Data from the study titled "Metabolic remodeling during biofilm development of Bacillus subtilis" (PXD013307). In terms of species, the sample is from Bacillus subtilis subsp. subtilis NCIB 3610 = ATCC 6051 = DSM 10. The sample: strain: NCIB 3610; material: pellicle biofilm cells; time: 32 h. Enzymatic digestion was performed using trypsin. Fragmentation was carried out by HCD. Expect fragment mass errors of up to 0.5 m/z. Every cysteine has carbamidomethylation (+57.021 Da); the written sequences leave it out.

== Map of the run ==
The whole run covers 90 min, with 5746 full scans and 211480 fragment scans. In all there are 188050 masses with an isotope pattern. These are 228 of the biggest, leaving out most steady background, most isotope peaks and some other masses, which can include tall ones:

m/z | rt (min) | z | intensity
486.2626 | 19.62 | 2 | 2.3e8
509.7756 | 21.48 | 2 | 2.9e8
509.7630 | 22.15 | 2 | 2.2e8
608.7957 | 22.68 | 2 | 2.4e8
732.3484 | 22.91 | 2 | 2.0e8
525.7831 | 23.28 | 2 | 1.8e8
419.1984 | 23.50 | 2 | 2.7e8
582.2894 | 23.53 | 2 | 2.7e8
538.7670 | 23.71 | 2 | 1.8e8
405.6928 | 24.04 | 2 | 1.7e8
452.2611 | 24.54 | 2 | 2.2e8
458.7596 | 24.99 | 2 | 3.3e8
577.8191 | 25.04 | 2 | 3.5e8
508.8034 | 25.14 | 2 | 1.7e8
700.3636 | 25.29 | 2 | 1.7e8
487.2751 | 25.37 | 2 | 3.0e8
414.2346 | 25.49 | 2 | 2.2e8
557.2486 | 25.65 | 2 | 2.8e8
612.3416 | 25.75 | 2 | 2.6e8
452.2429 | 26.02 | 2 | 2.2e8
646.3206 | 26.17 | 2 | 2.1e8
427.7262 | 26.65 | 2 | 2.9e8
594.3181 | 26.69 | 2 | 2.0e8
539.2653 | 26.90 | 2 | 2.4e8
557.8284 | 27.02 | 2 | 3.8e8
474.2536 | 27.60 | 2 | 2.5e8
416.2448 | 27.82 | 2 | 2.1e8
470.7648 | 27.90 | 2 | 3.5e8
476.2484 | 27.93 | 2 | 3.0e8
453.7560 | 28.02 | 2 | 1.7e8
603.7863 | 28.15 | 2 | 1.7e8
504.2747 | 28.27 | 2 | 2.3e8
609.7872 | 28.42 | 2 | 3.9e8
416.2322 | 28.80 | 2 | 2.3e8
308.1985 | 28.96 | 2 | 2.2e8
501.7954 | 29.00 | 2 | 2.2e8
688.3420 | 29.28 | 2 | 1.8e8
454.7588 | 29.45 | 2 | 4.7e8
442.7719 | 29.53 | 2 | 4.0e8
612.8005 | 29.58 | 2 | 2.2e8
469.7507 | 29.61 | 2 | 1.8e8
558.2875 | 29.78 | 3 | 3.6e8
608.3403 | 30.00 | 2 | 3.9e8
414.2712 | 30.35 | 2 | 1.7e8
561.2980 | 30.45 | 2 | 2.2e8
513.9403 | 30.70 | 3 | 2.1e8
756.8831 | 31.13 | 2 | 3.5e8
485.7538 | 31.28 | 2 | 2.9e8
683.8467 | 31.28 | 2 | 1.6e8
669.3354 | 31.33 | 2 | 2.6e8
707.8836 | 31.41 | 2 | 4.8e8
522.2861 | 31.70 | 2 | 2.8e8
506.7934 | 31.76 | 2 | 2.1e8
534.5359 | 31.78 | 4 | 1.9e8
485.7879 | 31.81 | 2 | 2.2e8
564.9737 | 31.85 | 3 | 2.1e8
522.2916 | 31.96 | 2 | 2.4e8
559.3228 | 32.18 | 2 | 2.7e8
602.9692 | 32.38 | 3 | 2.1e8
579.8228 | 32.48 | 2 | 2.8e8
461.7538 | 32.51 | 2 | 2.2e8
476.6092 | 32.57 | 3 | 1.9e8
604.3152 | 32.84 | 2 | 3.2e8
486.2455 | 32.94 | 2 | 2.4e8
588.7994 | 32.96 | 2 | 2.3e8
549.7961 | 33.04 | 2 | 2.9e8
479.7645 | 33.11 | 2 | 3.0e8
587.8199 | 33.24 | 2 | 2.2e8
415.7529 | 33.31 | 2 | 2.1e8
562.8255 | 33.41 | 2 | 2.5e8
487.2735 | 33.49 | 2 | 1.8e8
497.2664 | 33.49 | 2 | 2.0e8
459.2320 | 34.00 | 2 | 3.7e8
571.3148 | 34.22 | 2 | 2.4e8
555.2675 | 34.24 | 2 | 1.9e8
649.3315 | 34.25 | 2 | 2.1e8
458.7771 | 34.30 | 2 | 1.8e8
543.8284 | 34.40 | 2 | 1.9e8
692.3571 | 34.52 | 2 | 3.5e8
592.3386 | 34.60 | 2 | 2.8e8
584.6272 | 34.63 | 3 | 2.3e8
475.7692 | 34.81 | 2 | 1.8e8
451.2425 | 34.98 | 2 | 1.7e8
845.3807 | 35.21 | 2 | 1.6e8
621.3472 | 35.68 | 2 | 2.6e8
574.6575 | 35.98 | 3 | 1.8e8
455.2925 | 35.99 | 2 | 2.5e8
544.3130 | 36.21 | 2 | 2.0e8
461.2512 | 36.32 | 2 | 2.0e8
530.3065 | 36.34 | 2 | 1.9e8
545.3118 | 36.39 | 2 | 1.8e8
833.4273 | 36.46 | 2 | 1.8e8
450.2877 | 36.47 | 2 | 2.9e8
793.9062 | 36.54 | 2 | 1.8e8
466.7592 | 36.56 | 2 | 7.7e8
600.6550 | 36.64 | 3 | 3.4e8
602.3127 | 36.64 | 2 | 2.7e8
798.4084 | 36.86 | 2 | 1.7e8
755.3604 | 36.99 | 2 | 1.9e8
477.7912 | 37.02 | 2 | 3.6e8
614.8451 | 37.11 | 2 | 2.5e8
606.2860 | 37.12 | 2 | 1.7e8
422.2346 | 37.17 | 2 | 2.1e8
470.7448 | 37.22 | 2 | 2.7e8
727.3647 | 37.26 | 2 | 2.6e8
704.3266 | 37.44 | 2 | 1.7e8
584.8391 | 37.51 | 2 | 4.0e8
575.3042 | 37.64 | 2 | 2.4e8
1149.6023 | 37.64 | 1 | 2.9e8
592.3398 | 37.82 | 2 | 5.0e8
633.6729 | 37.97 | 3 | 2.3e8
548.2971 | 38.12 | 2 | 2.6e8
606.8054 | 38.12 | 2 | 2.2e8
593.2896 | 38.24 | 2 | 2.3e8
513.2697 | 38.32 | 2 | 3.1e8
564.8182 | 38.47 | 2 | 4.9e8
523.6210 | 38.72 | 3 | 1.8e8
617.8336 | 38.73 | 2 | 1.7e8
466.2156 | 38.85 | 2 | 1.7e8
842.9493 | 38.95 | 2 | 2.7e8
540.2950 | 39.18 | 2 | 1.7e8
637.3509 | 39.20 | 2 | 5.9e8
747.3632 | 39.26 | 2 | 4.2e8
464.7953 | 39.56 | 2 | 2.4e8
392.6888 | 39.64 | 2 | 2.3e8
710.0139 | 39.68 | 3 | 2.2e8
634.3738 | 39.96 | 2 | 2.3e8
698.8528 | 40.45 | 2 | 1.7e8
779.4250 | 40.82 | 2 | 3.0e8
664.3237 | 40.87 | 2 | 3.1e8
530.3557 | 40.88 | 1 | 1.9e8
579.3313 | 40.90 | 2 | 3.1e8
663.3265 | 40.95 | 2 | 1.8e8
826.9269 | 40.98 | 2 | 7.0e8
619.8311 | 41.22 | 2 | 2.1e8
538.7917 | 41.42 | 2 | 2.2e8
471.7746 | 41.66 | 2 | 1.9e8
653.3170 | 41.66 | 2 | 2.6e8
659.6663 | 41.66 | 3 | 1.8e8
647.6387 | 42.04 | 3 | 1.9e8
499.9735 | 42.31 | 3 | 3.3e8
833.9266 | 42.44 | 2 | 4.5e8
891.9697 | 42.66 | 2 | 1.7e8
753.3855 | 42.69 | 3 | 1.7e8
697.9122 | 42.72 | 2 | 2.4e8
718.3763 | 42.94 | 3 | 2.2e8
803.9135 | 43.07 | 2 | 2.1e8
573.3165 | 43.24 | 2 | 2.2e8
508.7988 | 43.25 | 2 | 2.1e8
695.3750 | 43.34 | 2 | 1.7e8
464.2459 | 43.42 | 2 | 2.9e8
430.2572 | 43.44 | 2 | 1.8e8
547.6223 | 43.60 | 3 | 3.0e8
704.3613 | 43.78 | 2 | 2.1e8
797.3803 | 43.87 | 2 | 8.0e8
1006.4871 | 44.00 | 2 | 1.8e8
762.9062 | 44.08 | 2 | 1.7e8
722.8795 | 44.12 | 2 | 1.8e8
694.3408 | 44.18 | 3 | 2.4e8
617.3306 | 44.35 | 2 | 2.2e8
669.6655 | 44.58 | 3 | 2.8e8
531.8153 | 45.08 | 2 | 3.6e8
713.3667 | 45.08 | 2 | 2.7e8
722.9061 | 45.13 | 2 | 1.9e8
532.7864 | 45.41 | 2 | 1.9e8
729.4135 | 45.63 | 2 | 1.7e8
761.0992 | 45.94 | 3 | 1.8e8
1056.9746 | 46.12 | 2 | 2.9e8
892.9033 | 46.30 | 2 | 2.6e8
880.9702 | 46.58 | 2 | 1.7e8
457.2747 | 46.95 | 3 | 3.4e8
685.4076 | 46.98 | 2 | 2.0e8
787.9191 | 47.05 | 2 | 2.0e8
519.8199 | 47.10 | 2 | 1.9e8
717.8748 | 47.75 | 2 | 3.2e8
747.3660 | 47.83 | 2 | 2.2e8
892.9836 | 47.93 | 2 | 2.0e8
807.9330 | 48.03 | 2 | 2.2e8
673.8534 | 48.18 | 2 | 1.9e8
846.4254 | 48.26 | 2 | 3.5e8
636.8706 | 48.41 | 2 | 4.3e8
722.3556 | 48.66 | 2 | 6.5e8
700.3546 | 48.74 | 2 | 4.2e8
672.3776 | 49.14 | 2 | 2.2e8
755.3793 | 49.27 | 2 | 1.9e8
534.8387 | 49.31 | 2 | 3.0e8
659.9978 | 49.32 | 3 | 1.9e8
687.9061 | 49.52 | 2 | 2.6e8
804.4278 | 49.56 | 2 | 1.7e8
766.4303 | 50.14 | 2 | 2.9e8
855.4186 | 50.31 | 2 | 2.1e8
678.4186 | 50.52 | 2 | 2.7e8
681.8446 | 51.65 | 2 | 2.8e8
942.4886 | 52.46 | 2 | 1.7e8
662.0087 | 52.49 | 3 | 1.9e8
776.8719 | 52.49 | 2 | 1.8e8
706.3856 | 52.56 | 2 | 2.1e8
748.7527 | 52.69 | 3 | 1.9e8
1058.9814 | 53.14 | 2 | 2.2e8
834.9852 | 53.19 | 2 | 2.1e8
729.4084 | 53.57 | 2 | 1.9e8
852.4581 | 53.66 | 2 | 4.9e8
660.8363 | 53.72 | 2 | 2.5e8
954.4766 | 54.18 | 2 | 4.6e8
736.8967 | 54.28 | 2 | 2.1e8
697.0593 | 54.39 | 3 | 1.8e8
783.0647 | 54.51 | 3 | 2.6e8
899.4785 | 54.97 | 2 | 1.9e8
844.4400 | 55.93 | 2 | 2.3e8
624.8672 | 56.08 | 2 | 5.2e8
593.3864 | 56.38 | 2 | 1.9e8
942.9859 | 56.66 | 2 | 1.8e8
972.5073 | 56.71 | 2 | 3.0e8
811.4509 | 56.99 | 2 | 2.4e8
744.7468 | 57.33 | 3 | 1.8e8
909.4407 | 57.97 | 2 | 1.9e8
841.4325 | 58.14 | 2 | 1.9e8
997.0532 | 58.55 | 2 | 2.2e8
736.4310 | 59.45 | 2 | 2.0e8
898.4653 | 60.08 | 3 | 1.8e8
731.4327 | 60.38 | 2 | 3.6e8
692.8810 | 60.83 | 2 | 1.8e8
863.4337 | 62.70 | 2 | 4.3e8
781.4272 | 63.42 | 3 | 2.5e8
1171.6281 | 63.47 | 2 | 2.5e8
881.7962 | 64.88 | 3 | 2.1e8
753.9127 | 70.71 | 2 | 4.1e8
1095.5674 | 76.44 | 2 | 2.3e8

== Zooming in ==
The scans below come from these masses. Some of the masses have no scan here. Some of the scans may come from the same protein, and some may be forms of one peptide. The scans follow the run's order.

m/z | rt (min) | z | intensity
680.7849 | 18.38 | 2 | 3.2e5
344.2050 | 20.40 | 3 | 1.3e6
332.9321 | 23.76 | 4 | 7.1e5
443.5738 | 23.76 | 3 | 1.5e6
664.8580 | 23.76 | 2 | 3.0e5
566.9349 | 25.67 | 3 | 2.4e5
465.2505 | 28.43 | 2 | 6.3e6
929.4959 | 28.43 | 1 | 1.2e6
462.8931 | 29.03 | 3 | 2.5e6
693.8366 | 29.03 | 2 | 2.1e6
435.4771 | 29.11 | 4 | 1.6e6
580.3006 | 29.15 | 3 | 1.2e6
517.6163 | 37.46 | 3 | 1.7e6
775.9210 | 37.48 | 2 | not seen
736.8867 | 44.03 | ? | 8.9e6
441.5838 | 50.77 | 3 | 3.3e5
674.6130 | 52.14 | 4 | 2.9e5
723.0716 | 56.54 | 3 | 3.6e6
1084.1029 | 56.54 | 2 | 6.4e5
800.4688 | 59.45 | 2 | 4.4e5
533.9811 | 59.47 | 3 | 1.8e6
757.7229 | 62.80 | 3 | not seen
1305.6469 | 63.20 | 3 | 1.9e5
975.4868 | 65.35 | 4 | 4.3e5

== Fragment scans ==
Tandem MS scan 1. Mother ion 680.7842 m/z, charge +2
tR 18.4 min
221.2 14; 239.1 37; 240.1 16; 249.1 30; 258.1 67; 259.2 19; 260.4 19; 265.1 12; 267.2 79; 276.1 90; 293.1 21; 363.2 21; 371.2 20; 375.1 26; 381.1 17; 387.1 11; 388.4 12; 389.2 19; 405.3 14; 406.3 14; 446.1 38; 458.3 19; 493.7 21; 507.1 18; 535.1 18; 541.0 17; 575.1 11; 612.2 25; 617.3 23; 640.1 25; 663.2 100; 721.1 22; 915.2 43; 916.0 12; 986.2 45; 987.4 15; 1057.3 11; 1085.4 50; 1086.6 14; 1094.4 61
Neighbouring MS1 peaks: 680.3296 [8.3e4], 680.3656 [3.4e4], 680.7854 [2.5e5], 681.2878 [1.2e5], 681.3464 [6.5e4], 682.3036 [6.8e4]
Matched peaks: 239.1 is a2; 249.1 is b2-H2O; 267.2 is b2; 276.1 is y2; 363.2 is b3-H2O; 375.1 is y3; 381.1 is b3; 446.1 is y4; 458.3 is b7 2+; 493.7 is b8 2+; 541.0 is b4; 612.2 is y10 2+ or a5; 640.1 is b5; 721.1 is y6; 915.2 is b7; 986.2 is b8; 987.4 is b8 isotope; 1085.4 is b9; 1086.6 is b9 isotope; 1094.4 is y9
Putative peptide: HENCVCDAVEK, 0.99

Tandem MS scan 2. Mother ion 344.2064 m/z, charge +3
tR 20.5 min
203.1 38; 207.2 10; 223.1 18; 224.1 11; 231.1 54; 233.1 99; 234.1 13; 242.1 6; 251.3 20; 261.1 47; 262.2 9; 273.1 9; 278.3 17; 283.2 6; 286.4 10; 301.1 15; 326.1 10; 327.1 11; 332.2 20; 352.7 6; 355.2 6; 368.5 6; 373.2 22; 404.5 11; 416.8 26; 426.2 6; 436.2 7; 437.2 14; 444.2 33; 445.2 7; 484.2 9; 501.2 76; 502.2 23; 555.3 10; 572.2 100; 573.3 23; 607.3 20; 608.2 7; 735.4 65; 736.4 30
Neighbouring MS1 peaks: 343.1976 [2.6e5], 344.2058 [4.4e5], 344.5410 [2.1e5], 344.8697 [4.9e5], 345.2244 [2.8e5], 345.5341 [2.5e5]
Matched peaks: 242.1 is y4-H2O 2+; 251.3 is y4 2+; 368.5 is y6 2+; 416.8 is y7 2+; 501.2 is y4; 502.2 is y4 isotope; 572.2 is y5; 573.3 is y5 isotope; 735.4 is y6; 736.4 is y6 isotope
Putative peptide: VVPYAPTRK, 0.99

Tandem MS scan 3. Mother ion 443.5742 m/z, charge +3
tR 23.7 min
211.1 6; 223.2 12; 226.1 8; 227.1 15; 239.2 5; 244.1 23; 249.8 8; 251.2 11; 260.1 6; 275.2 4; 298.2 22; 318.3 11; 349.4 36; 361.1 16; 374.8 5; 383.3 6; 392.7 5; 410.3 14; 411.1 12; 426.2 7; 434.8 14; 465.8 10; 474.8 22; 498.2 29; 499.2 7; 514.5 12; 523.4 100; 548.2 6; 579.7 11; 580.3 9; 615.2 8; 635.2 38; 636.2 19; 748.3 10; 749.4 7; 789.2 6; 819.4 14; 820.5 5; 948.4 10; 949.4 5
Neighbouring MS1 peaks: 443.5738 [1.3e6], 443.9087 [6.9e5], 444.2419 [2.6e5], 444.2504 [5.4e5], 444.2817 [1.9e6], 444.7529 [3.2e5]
Matched peaks: 249.8 is y4 2+; 318.3 is y5 2+; 349.4 is y9 3+; 361.1 is y3; 374.8 is y6 2+; 410.3 is y7 2+; 465.8 is y8-H2O 2+; 474.8 is y8 2+; 498.2 is y4; 499.2 is y4 isotope; 523.4 is y9 2+; 579.7 is y10 2+; 635.2 is y5; 636.2 is y5 isotope; 748.3 is y6; 819.4 is y7; 820.5 is y7 isotope; 948.4 is y8; 949.4 is y8 isotope
Putative peptide: AVLPEALHHGER, 0.99

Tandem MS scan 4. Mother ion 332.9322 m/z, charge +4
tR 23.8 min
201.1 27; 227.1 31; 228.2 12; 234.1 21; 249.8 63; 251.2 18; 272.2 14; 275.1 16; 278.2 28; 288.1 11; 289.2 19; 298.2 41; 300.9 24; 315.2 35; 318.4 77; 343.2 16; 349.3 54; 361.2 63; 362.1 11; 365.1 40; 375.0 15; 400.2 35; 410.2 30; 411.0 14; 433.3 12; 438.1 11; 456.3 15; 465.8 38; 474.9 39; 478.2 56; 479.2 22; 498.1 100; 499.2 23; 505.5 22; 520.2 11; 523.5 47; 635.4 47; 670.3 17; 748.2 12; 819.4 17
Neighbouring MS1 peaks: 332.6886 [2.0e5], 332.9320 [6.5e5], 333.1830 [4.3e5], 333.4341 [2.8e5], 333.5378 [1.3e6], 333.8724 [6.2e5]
Same neutral mass as scan 3, in a different charge state and at about the same time. Shared peaks include that scan's y5 2+, y6, y6 2+, y7, y7 2+, y8 2+, y9 2+ and y9 3+.
Matched peaks: 249.8 is y4 2+; 318.4 is y5 2+; 343.2 is y3-H2O or y9-H2O 3+; 349.3 is y9 3+; 361.2 is y3; 362.1 is y3 isotope; 375.0 is y6 2+; 410.2 is y7 2+; 474.9 is y8 2+; 498.1 is y4; 499.2 is y4 isotope; 523.5 is y9 2+; 635.4 is y5; 748.2 is y6; 819.4 is y7
Putative peptide: AVLPEALHHGER, 0.99

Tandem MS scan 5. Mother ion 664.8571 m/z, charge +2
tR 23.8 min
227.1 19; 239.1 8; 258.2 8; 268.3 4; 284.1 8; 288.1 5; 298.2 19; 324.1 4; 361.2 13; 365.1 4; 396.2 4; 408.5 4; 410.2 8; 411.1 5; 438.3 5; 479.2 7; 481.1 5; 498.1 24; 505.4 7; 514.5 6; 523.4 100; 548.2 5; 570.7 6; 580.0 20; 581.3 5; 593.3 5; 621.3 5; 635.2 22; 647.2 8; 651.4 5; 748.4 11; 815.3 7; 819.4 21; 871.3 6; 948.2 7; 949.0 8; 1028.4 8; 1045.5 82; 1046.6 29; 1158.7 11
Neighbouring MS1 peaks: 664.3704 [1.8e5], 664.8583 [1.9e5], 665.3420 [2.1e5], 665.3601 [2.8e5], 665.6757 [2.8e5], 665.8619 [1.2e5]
Same neutral mass as scan 4, in a different charge state and at about the same time. Recurring here: that scan's y3, y4, y5, y6, y7, y7 2+ and y9 2+.
Matched peaks: 284.1 is b3; 361.2 is y3; 410.2 is y7 2+; 481.1 is y4-NH3; 498.1 is y4; 523.4 is y9 2+; 580.0 is y10 2+; 581.3 is b6; 635.2 is y5; 748.4 is y6; 819.4 is y7; 1028.4 is y9-NH3; 1045.5 is y9; 1046.6 is y9 isotope; 1158.7 is y10
Putative peptide: AVLPEALHHGER, 0.99

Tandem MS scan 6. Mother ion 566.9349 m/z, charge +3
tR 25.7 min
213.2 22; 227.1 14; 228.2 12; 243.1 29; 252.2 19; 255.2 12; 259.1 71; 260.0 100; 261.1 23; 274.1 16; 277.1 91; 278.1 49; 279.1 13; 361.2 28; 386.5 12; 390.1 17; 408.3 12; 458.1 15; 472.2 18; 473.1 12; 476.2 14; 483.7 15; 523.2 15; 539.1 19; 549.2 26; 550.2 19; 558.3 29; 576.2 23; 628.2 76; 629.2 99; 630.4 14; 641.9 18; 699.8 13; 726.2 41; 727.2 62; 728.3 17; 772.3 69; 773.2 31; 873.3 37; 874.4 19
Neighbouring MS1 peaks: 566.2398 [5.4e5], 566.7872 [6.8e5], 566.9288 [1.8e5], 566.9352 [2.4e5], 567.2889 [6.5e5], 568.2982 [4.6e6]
Matched peaks: none made
Putative peptide: unidentified

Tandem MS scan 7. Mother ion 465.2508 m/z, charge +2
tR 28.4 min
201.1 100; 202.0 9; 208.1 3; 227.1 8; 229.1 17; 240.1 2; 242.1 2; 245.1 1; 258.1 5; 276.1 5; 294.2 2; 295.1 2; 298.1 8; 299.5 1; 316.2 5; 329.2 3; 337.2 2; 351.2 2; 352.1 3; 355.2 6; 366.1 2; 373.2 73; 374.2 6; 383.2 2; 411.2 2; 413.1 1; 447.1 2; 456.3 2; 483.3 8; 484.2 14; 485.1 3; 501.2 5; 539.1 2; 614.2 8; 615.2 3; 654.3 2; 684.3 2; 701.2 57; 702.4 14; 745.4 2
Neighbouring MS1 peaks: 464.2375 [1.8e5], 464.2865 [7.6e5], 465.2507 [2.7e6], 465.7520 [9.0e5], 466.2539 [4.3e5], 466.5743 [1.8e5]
Matched peaks: 201.1 is a2; 229.1 is b2; 258.1 is y2-H2O; 276.1 is y2; 298.1 is b3-H2O; 316.2 is b3; 355.2 is y3-H2O; 373.2 is y3; 374.2 is y3 isotope; 411.2 is b4-H2O; 456.3 is precursor-H2O 2+; 483.3 is y4-H2O; 484.2 is y4-NH3; 485.1 is y4-NH3 isotope; 501.2 is y4; 614.2 is y5; 615.2 is y5 isotope; 654.3 is b6; 684.3 is y6-NH3; 701.2 is y6; 702.4 is y6 isotope
Putative peptide: DLSLQPEK, 0.99

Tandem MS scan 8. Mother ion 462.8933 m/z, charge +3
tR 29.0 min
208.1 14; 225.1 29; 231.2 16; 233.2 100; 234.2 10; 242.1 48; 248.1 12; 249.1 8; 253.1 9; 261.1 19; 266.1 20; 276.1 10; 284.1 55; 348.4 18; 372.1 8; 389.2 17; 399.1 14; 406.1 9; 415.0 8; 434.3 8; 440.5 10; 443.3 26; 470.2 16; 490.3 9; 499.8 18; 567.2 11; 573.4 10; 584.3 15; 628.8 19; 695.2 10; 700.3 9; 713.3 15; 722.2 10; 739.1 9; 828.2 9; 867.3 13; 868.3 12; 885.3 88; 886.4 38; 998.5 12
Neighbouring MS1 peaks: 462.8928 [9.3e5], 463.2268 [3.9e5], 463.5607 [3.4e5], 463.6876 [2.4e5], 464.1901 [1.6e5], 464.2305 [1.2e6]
Matched peaks: 225.1 is b2-NH3; 242.1 is b2; 266.1 is y2-H2O; 284.1 is y2; 372.1 is b3-NH3; 389.2 is b3; 399.1 is y3; 434.3 is y8-H2O 2+; 443.3 is y8 2+; 470.2 is y4; 499.8 is y9 2+; 573.4 is y10 2+; 584.3 is y5; 695.2 is y6-H2O; 713.3 is y6; 828.2 is y7; 885.3 is y8; 886.4 is y8 isotope; 998.5 is y9
Putative peptide: LQFIGDENADHK, 0.99

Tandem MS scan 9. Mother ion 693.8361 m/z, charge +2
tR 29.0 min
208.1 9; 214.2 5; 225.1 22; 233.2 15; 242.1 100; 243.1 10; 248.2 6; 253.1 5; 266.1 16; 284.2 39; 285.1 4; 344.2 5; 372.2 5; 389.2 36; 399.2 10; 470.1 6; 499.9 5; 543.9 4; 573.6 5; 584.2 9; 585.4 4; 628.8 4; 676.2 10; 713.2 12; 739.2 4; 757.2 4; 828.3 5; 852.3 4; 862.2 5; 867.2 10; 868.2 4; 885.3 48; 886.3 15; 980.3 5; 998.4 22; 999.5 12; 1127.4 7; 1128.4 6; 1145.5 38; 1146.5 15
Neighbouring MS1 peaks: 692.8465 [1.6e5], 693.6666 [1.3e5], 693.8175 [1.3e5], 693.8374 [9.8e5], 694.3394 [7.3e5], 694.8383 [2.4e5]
The same neutral mass as scan 8, in a different charge state and at about the same time. Recurring here: that scan's y3, y4, y5, y6, y7, y8, y9 and y9 2+.
Matched peaks: 214.2 is a2; 225.1 is b2-NH3; 242.1 is b2; 266.1 is y2-H2O; 284.2 is y2; 372.2 is b3-NH3; 389.2 is b3; 399.2 is y3; 470.1 is y4; 499.9 is y9 2+; 584.2 is y5; 713.2 is y6; 828.3 is y7; 867.2 is y8-H2O; 885.3 is y8; 886.3 is y8 isotope; 998.4 is y9; 999.5 is y9 isotope; 1127.4 is y10-H2O; 1145.5 is y10; 1146.5 is y10 isotope
Putative peptide: LQFIGDENADHK, 0.99

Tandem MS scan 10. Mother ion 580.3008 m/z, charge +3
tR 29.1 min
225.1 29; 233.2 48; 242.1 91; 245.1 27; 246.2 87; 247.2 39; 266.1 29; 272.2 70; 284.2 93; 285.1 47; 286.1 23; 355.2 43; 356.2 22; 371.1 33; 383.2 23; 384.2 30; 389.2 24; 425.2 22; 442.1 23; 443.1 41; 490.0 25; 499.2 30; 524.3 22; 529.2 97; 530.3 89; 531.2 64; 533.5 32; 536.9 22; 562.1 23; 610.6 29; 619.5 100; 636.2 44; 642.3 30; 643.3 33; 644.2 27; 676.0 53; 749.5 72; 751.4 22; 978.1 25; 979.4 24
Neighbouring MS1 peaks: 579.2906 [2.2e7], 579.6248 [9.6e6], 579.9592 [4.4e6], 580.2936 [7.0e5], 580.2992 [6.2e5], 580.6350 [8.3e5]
Against scan 8, this peptide measures about 352.22 Da heavier. Recurring here: that scan's b2 and b3. Moved by the same mass, divided by the ion's charge: scan 8's y2 to 636.2 (y5 here), y3 to 751.4 (y6 here), y8 2+ to 619.5 (y11 2+ here), y9 2+ to 676.0 (y12 2+ here), y10 2+ to 749.5 (y13 2+ here).
Matched peaks: 225.1 is b2-NH3; 242.1 is b2; 272.2 is y2; 371.1 is y3; 389.2 is b3; 490.0 is b13 3+; 499.2 is y4; 524.3 is y9-H2O 2+; 533.5 is y9 2+; 610.6 is y11-NH3 2+ or y11-H2O 2+; 619.5 is y11 2+; 636.2 is y5; 676.0 is y12 2+; 749.5 is y13 2+; 751.4 is y6
Putative peptide: LQFIGDENADHKVPR, 0.99

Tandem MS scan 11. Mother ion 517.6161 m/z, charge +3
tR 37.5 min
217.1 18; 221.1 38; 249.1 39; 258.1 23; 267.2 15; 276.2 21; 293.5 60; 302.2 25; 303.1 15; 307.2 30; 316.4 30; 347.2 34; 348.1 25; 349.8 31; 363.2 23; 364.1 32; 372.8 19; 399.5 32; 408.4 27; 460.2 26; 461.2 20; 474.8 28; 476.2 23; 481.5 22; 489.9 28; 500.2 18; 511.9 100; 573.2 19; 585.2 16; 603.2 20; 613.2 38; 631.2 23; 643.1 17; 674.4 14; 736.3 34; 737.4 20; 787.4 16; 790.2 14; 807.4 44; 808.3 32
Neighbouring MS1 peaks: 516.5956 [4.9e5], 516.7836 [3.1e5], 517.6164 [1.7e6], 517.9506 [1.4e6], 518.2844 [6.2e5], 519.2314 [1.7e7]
Matched peaks: 249.1 is b6 3+ or b2-H2O; 258.1 is y2-H2O; 267.2 is b2; 276.2 is y2; 316.4 is b5 2+; 347.2 is y3; 363.2 is b3-H2O; 372.8 is b6 2+; 408.4 is b7 2+; 460.2 is y4; 474.8 is y12 3+; 476.2 is b4-H2O; 489.9 is b8 2+; 511.9 is precursor-H2O 3+; 573.2 is y5; 603.2 is a5 or b10 2+; 631.2 is b5; 643.1 is y11 2+; 736.3 is y6; 737.4 is y6 isotope; 807.4 is y7
Putative peptide: EHNLHIAYLLAEK, 0.99

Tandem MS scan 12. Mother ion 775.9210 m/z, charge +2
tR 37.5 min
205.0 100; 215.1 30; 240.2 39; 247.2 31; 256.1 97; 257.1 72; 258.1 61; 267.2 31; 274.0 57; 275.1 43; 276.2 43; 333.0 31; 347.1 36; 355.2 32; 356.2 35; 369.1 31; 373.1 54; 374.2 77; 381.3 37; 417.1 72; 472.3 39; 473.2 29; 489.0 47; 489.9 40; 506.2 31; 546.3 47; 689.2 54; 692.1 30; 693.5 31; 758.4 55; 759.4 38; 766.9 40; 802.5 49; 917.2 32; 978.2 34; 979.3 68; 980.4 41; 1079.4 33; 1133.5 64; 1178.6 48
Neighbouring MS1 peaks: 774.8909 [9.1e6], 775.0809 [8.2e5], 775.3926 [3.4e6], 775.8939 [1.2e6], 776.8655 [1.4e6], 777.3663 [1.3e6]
Same neutral mass as scan 11, at another charge and at about the same time. The peaks in common include scan 11's b2, y2 and y3.
Matched peaks: 267.2 is b2; 276.2 is y2; 347.1 is y3; 381.3 is b3; 766.9 is precursor-H2O 2+
Putative peptide: EHNLHIAYLLAEK, 0.99

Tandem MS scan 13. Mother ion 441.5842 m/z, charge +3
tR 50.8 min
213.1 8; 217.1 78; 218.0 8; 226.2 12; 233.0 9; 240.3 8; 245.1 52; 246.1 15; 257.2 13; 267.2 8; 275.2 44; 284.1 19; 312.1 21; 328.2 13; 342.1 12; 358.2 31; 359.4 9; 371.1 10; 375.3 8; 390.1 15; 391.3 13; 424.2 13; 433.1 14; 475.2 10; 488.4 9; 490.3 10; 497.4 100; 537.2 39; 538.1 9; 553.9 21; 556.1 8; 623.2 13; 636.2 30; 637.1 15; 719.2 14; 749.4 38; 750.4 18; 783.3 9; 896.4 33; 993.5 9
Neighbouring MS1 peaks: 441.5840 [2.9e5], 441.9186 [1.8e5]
Matched peaks: 217.1 is b2; 257.2 is y2-H2O; 275.2 is y2; 312.1 is b3-H2O; 375.3 is y6 2+; 390.1 is y3; 497.4 is y8 2+; 537.2 is y4; 538.1 is y4 isotope; 553.9 is y9 2+; 556.1 is b5-H2O; 636.2 is y5; 637.1 is y5 isotope; 749.4 is y6; 750.4 is y6 isotope; 896.4 is y7; 993.5 is y8
Putative peptide: DTIPFLVFDKK, 0.99

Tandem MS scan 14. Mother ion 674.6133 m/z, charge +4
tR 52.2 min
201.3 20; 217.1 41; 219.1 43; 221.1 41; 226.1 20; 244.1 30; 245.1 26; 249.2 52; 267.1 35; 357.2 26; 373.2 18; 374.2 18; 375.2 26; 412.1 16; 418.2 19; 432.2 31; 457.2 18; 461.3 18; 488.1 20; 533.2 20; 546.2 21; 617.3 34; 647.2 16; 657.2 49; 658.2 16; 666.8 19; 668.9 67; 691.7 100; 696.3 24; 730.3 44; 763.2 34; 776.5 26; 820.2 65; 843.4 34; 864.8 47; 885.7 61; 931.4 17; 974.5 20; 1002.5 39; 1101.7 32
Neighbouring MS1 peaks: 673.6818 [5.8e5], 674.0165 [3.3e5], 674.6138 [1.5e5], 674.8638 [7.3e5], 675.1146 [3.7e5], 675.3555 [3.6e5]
Matched peaks: 217.1 is a2; 373.2 is b3; 418.2 is y3; 461.3 is y11 3+; 691.7 is y11 2+; 776.5 is y13 2+; 820.2 is y14 2+
Putative peptide: MIQIENQTVSGIPFLHIVKEENR, 0.90

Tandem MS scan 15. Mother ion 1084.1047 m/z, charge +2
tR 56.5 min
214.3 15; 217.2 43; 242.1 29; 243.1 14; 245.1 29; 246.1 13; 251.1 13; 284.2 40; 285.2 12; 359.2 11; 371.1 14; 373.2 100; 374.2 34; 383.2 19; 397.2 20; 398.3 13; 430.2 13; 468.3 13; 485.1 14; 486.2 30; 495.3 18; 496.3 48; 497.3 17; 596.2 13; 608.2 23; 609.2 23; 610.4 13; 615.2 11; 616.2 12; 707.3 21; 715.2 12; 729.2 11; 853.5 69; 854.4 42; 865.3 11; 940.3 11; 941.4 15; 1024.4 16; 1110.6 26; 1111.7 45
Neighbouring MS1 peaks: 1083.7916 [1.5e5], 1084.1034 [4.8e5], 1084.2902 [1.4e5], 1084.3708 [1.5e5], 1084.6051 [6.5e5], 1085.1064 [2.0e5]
Matched peaks: 217.2 is a2; 245.1 is b2; 246.1 is y2; 359.2 is y3; 373.2 is b3; 374.2 is b3 isotope; 468.3 is b4-H2O; 486.2 is b4; 496.3 is y4; 497.3 is y4 isotope; 615.2 is b5; 729.2 is b6; 853.5 is y7; 854.4 is y7 isotope; 941.4 is b8-NH3; 1110.6 is y10
Putative peptide: MIQIENQTVSGIPFLHIVK, 0.99

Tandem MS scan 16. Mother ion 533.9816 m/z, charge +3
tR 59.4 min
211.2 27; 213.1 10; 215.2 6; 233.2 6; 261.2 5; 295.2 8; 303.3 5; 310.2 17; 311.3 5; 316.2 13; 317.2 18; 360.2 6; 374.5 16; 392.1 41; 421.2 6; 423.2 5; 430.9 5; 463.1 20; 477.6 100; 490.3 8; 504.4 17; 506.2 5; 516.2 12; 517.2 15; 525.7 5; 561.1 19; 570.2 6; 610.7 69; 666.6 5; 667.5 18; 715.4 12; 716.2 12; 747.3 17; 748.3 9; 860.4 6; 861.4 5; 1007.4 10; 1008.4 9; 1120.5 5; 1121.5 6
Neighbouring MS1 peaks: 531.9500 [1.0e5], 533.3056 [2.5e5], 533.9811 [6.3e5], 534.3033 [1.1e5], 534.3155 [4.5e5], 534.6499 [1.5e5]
Matched peaks: 374.5 is y7 2+ or y10 3+; 430.9 is y8 2+; 477.6 is y13 3+; 504.4 is y9 2+; 561.1 is y10 2+; 610.7 is y11 2+; 666.6 is y12 2+; 715.4 is y13 2+; 747.3 is y7; 748.3 is y7 isotope; 860.4 is y8; 1007.4 is y9; 1120.5 is y10
Putative peptide: AVPLVIFIHGFTSAK, 0.99

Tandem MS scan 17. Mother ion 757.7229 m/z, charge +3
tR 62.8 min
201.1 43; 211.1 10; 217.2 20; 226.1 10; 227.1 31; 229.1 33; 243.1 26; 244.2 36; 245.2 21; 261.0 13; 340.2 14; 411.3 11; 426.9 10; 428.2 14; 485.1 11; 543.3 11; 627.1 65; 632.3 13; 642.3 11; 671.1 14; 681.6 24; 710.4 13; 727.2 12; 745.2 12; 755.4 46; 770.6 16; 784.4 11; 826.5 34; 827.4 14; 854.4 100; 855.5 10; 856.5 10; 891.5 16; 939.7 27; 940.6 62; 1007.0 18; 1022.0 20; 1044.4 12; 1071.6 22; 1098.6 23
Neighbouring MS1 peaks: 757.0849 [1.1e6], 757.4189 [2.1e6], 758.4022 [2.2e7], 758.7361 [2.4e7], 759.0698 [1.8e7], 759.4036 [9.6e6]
Matched peaks: none made
Putative peptide: no peptide assigned

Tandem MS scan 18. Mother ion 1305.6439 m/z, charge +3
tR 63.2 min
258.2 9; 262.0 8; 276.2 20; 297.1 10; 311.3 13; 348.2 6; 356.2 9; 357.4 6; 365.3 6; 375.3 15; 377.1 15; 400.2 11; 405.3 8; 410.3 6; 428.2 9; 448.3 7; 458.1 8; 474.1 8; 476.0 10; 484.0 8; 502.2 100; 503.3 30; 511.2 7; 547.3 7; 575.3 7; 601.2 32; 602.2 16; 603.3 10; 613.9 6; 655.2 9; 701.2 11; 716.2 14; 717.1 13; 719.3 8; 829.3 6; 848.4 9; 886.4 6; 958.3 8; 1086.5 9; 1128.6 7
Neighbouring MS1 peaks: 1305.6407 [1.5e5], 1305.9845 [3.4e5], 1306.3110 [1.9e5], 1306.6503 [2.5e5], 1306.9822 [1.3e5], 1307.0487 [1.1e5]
Matched peaks: 258.2 is y2-H2O; 276.2 is y2; 297.1 is b4-H2O; 400.2 is a5; 405.3 is y3; 410.3 is b5-H2O; 428.2 is b5; 502.2 is y4; 503.3 is y4 isotope; 575.3 is b6; 601.2 is y5; 602.2 is y5 isotope; 701.2 is b8-H2O; 716.2 is y6; 719.3 is b8; 829.3 is y7; 958.3 is y8; 1128.6 is y10
Putative peptide: AGVSLM(ox)GSPNYVELFQQQIDHIQSQGIEIDVPEEK, 0.90

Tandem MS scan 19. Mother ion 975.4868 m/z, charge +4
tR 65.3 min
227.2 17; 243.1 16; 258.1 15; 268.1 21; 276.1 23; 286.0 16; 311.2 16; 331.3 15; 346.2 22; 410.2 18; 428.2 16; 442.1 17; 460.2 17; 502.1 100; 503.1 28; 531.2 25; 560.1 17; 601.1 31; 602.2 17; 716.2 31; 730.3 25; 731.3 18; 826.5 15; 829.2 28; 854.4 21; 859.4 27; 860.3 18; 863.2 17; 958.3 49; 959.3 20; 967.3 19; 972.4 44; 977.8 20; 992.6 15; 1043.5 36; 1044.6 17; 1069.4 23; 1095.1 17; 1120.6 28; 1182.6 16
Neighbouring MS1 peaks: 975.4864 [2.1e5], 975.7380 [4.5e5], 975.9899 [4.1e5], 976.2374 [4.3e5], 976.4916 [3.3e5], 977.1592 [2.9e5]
Relative to scan 18, this peptide measures about 15.99 Da lighter. Shared peaks include that scan's b5, y2, y4, y5, y6, y7 and y8.
Matched peaks: 276.1 is y2; 410.2 is b5-H2O; 428.2 is b5; 502.1 is y4; 503.1 is y4 isotope; 531.2 is a6; 601.1 is y5; 716.2 is y6; 829.2 is y7; 958.3 is y8; 959.3 is y8 isotope
Putative peptide: AGVSLMGSPNYVELFQQQIDHIQSQGIEIDVPEEK, 0.60; else anything else, 0.40

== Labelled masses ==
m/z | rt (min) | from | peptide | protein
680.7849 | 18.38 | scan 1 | HENCVCDAVEK | cotY
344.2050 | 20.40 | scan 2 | VVPYAPTRK | yitV
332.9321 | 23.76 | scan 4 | AVLPEALHHGER | yitV
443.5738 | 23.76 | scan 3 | AVLPEALHHGER | yitV
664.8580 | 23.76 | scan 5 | AVLPEALHHGER | yitV
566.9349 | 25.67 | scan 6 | unlabelled | -
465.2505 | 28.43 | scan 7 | DLSLQPEK | yitV
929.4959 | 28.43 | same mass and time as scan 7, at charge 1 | DLSLQPEK | yitV
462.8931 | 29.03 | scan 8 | LQFIGDENADHK | yitV
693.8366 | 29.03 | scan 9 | LQFIGDENADHK | yitV
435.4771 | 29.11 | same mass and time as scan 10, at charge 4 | LQFIGDENADHKVPR | yitV
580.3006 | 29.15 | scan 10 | LQFIGDENADHKVPR | yitV
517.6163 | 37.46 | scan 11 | EHNLHIAYLLAEK | yitV
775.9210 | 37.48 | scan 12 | EHNLHIAYLLAEK | yitV
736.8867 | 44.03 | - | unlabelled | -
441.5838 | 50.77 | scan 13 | DTIPFLVFDKK | cotY
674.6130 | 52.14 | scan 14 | MIQIENQTVSGIPFLHIVKEENR | yitV
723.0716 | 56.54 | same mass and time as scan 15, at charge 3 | MIQIENQTVSGIPFLHIVK | yitV
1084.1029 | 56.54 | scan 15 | MIQIENQTVSGIPFLHIVK | yitV
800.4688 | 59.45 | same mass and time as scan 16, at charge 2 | AVPLVIFIHGFTSAK | yitV
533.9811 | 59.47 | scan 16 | AVPLVIFIHGFTSAK | yitV
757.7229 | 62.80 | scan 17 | unlabelled | -
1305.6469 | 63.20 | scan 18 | AGVSLM(ox)GSPNYVELFQQQIDHIQSQGIEIDVPEEK | yitV
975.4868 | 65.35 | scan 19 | AGVSLMGSPNYVELFQQQIDHIQSQGIEIDVPEEK (uncertain) | yitV, if the peptide is right

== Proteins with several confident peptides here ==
- Scans 1 and 13: 2 peptides of Spore coat protein Y (cotY, Q08311). These scans cover residues 10-20 and 49-59 of its 162 residues.
- Scans 2, 3, 4, 5, 7, 8, 9, 10, 11, 12, 14, 15, 16 and 18: 10 peptides of Putative esterase YitV (yitV, P70948). These scans cover residues 1-23, 26-53, 57-68, 134-168, 180-187, 203-211 and 227-241 of its 255 residues. Scan 19 may belong here too.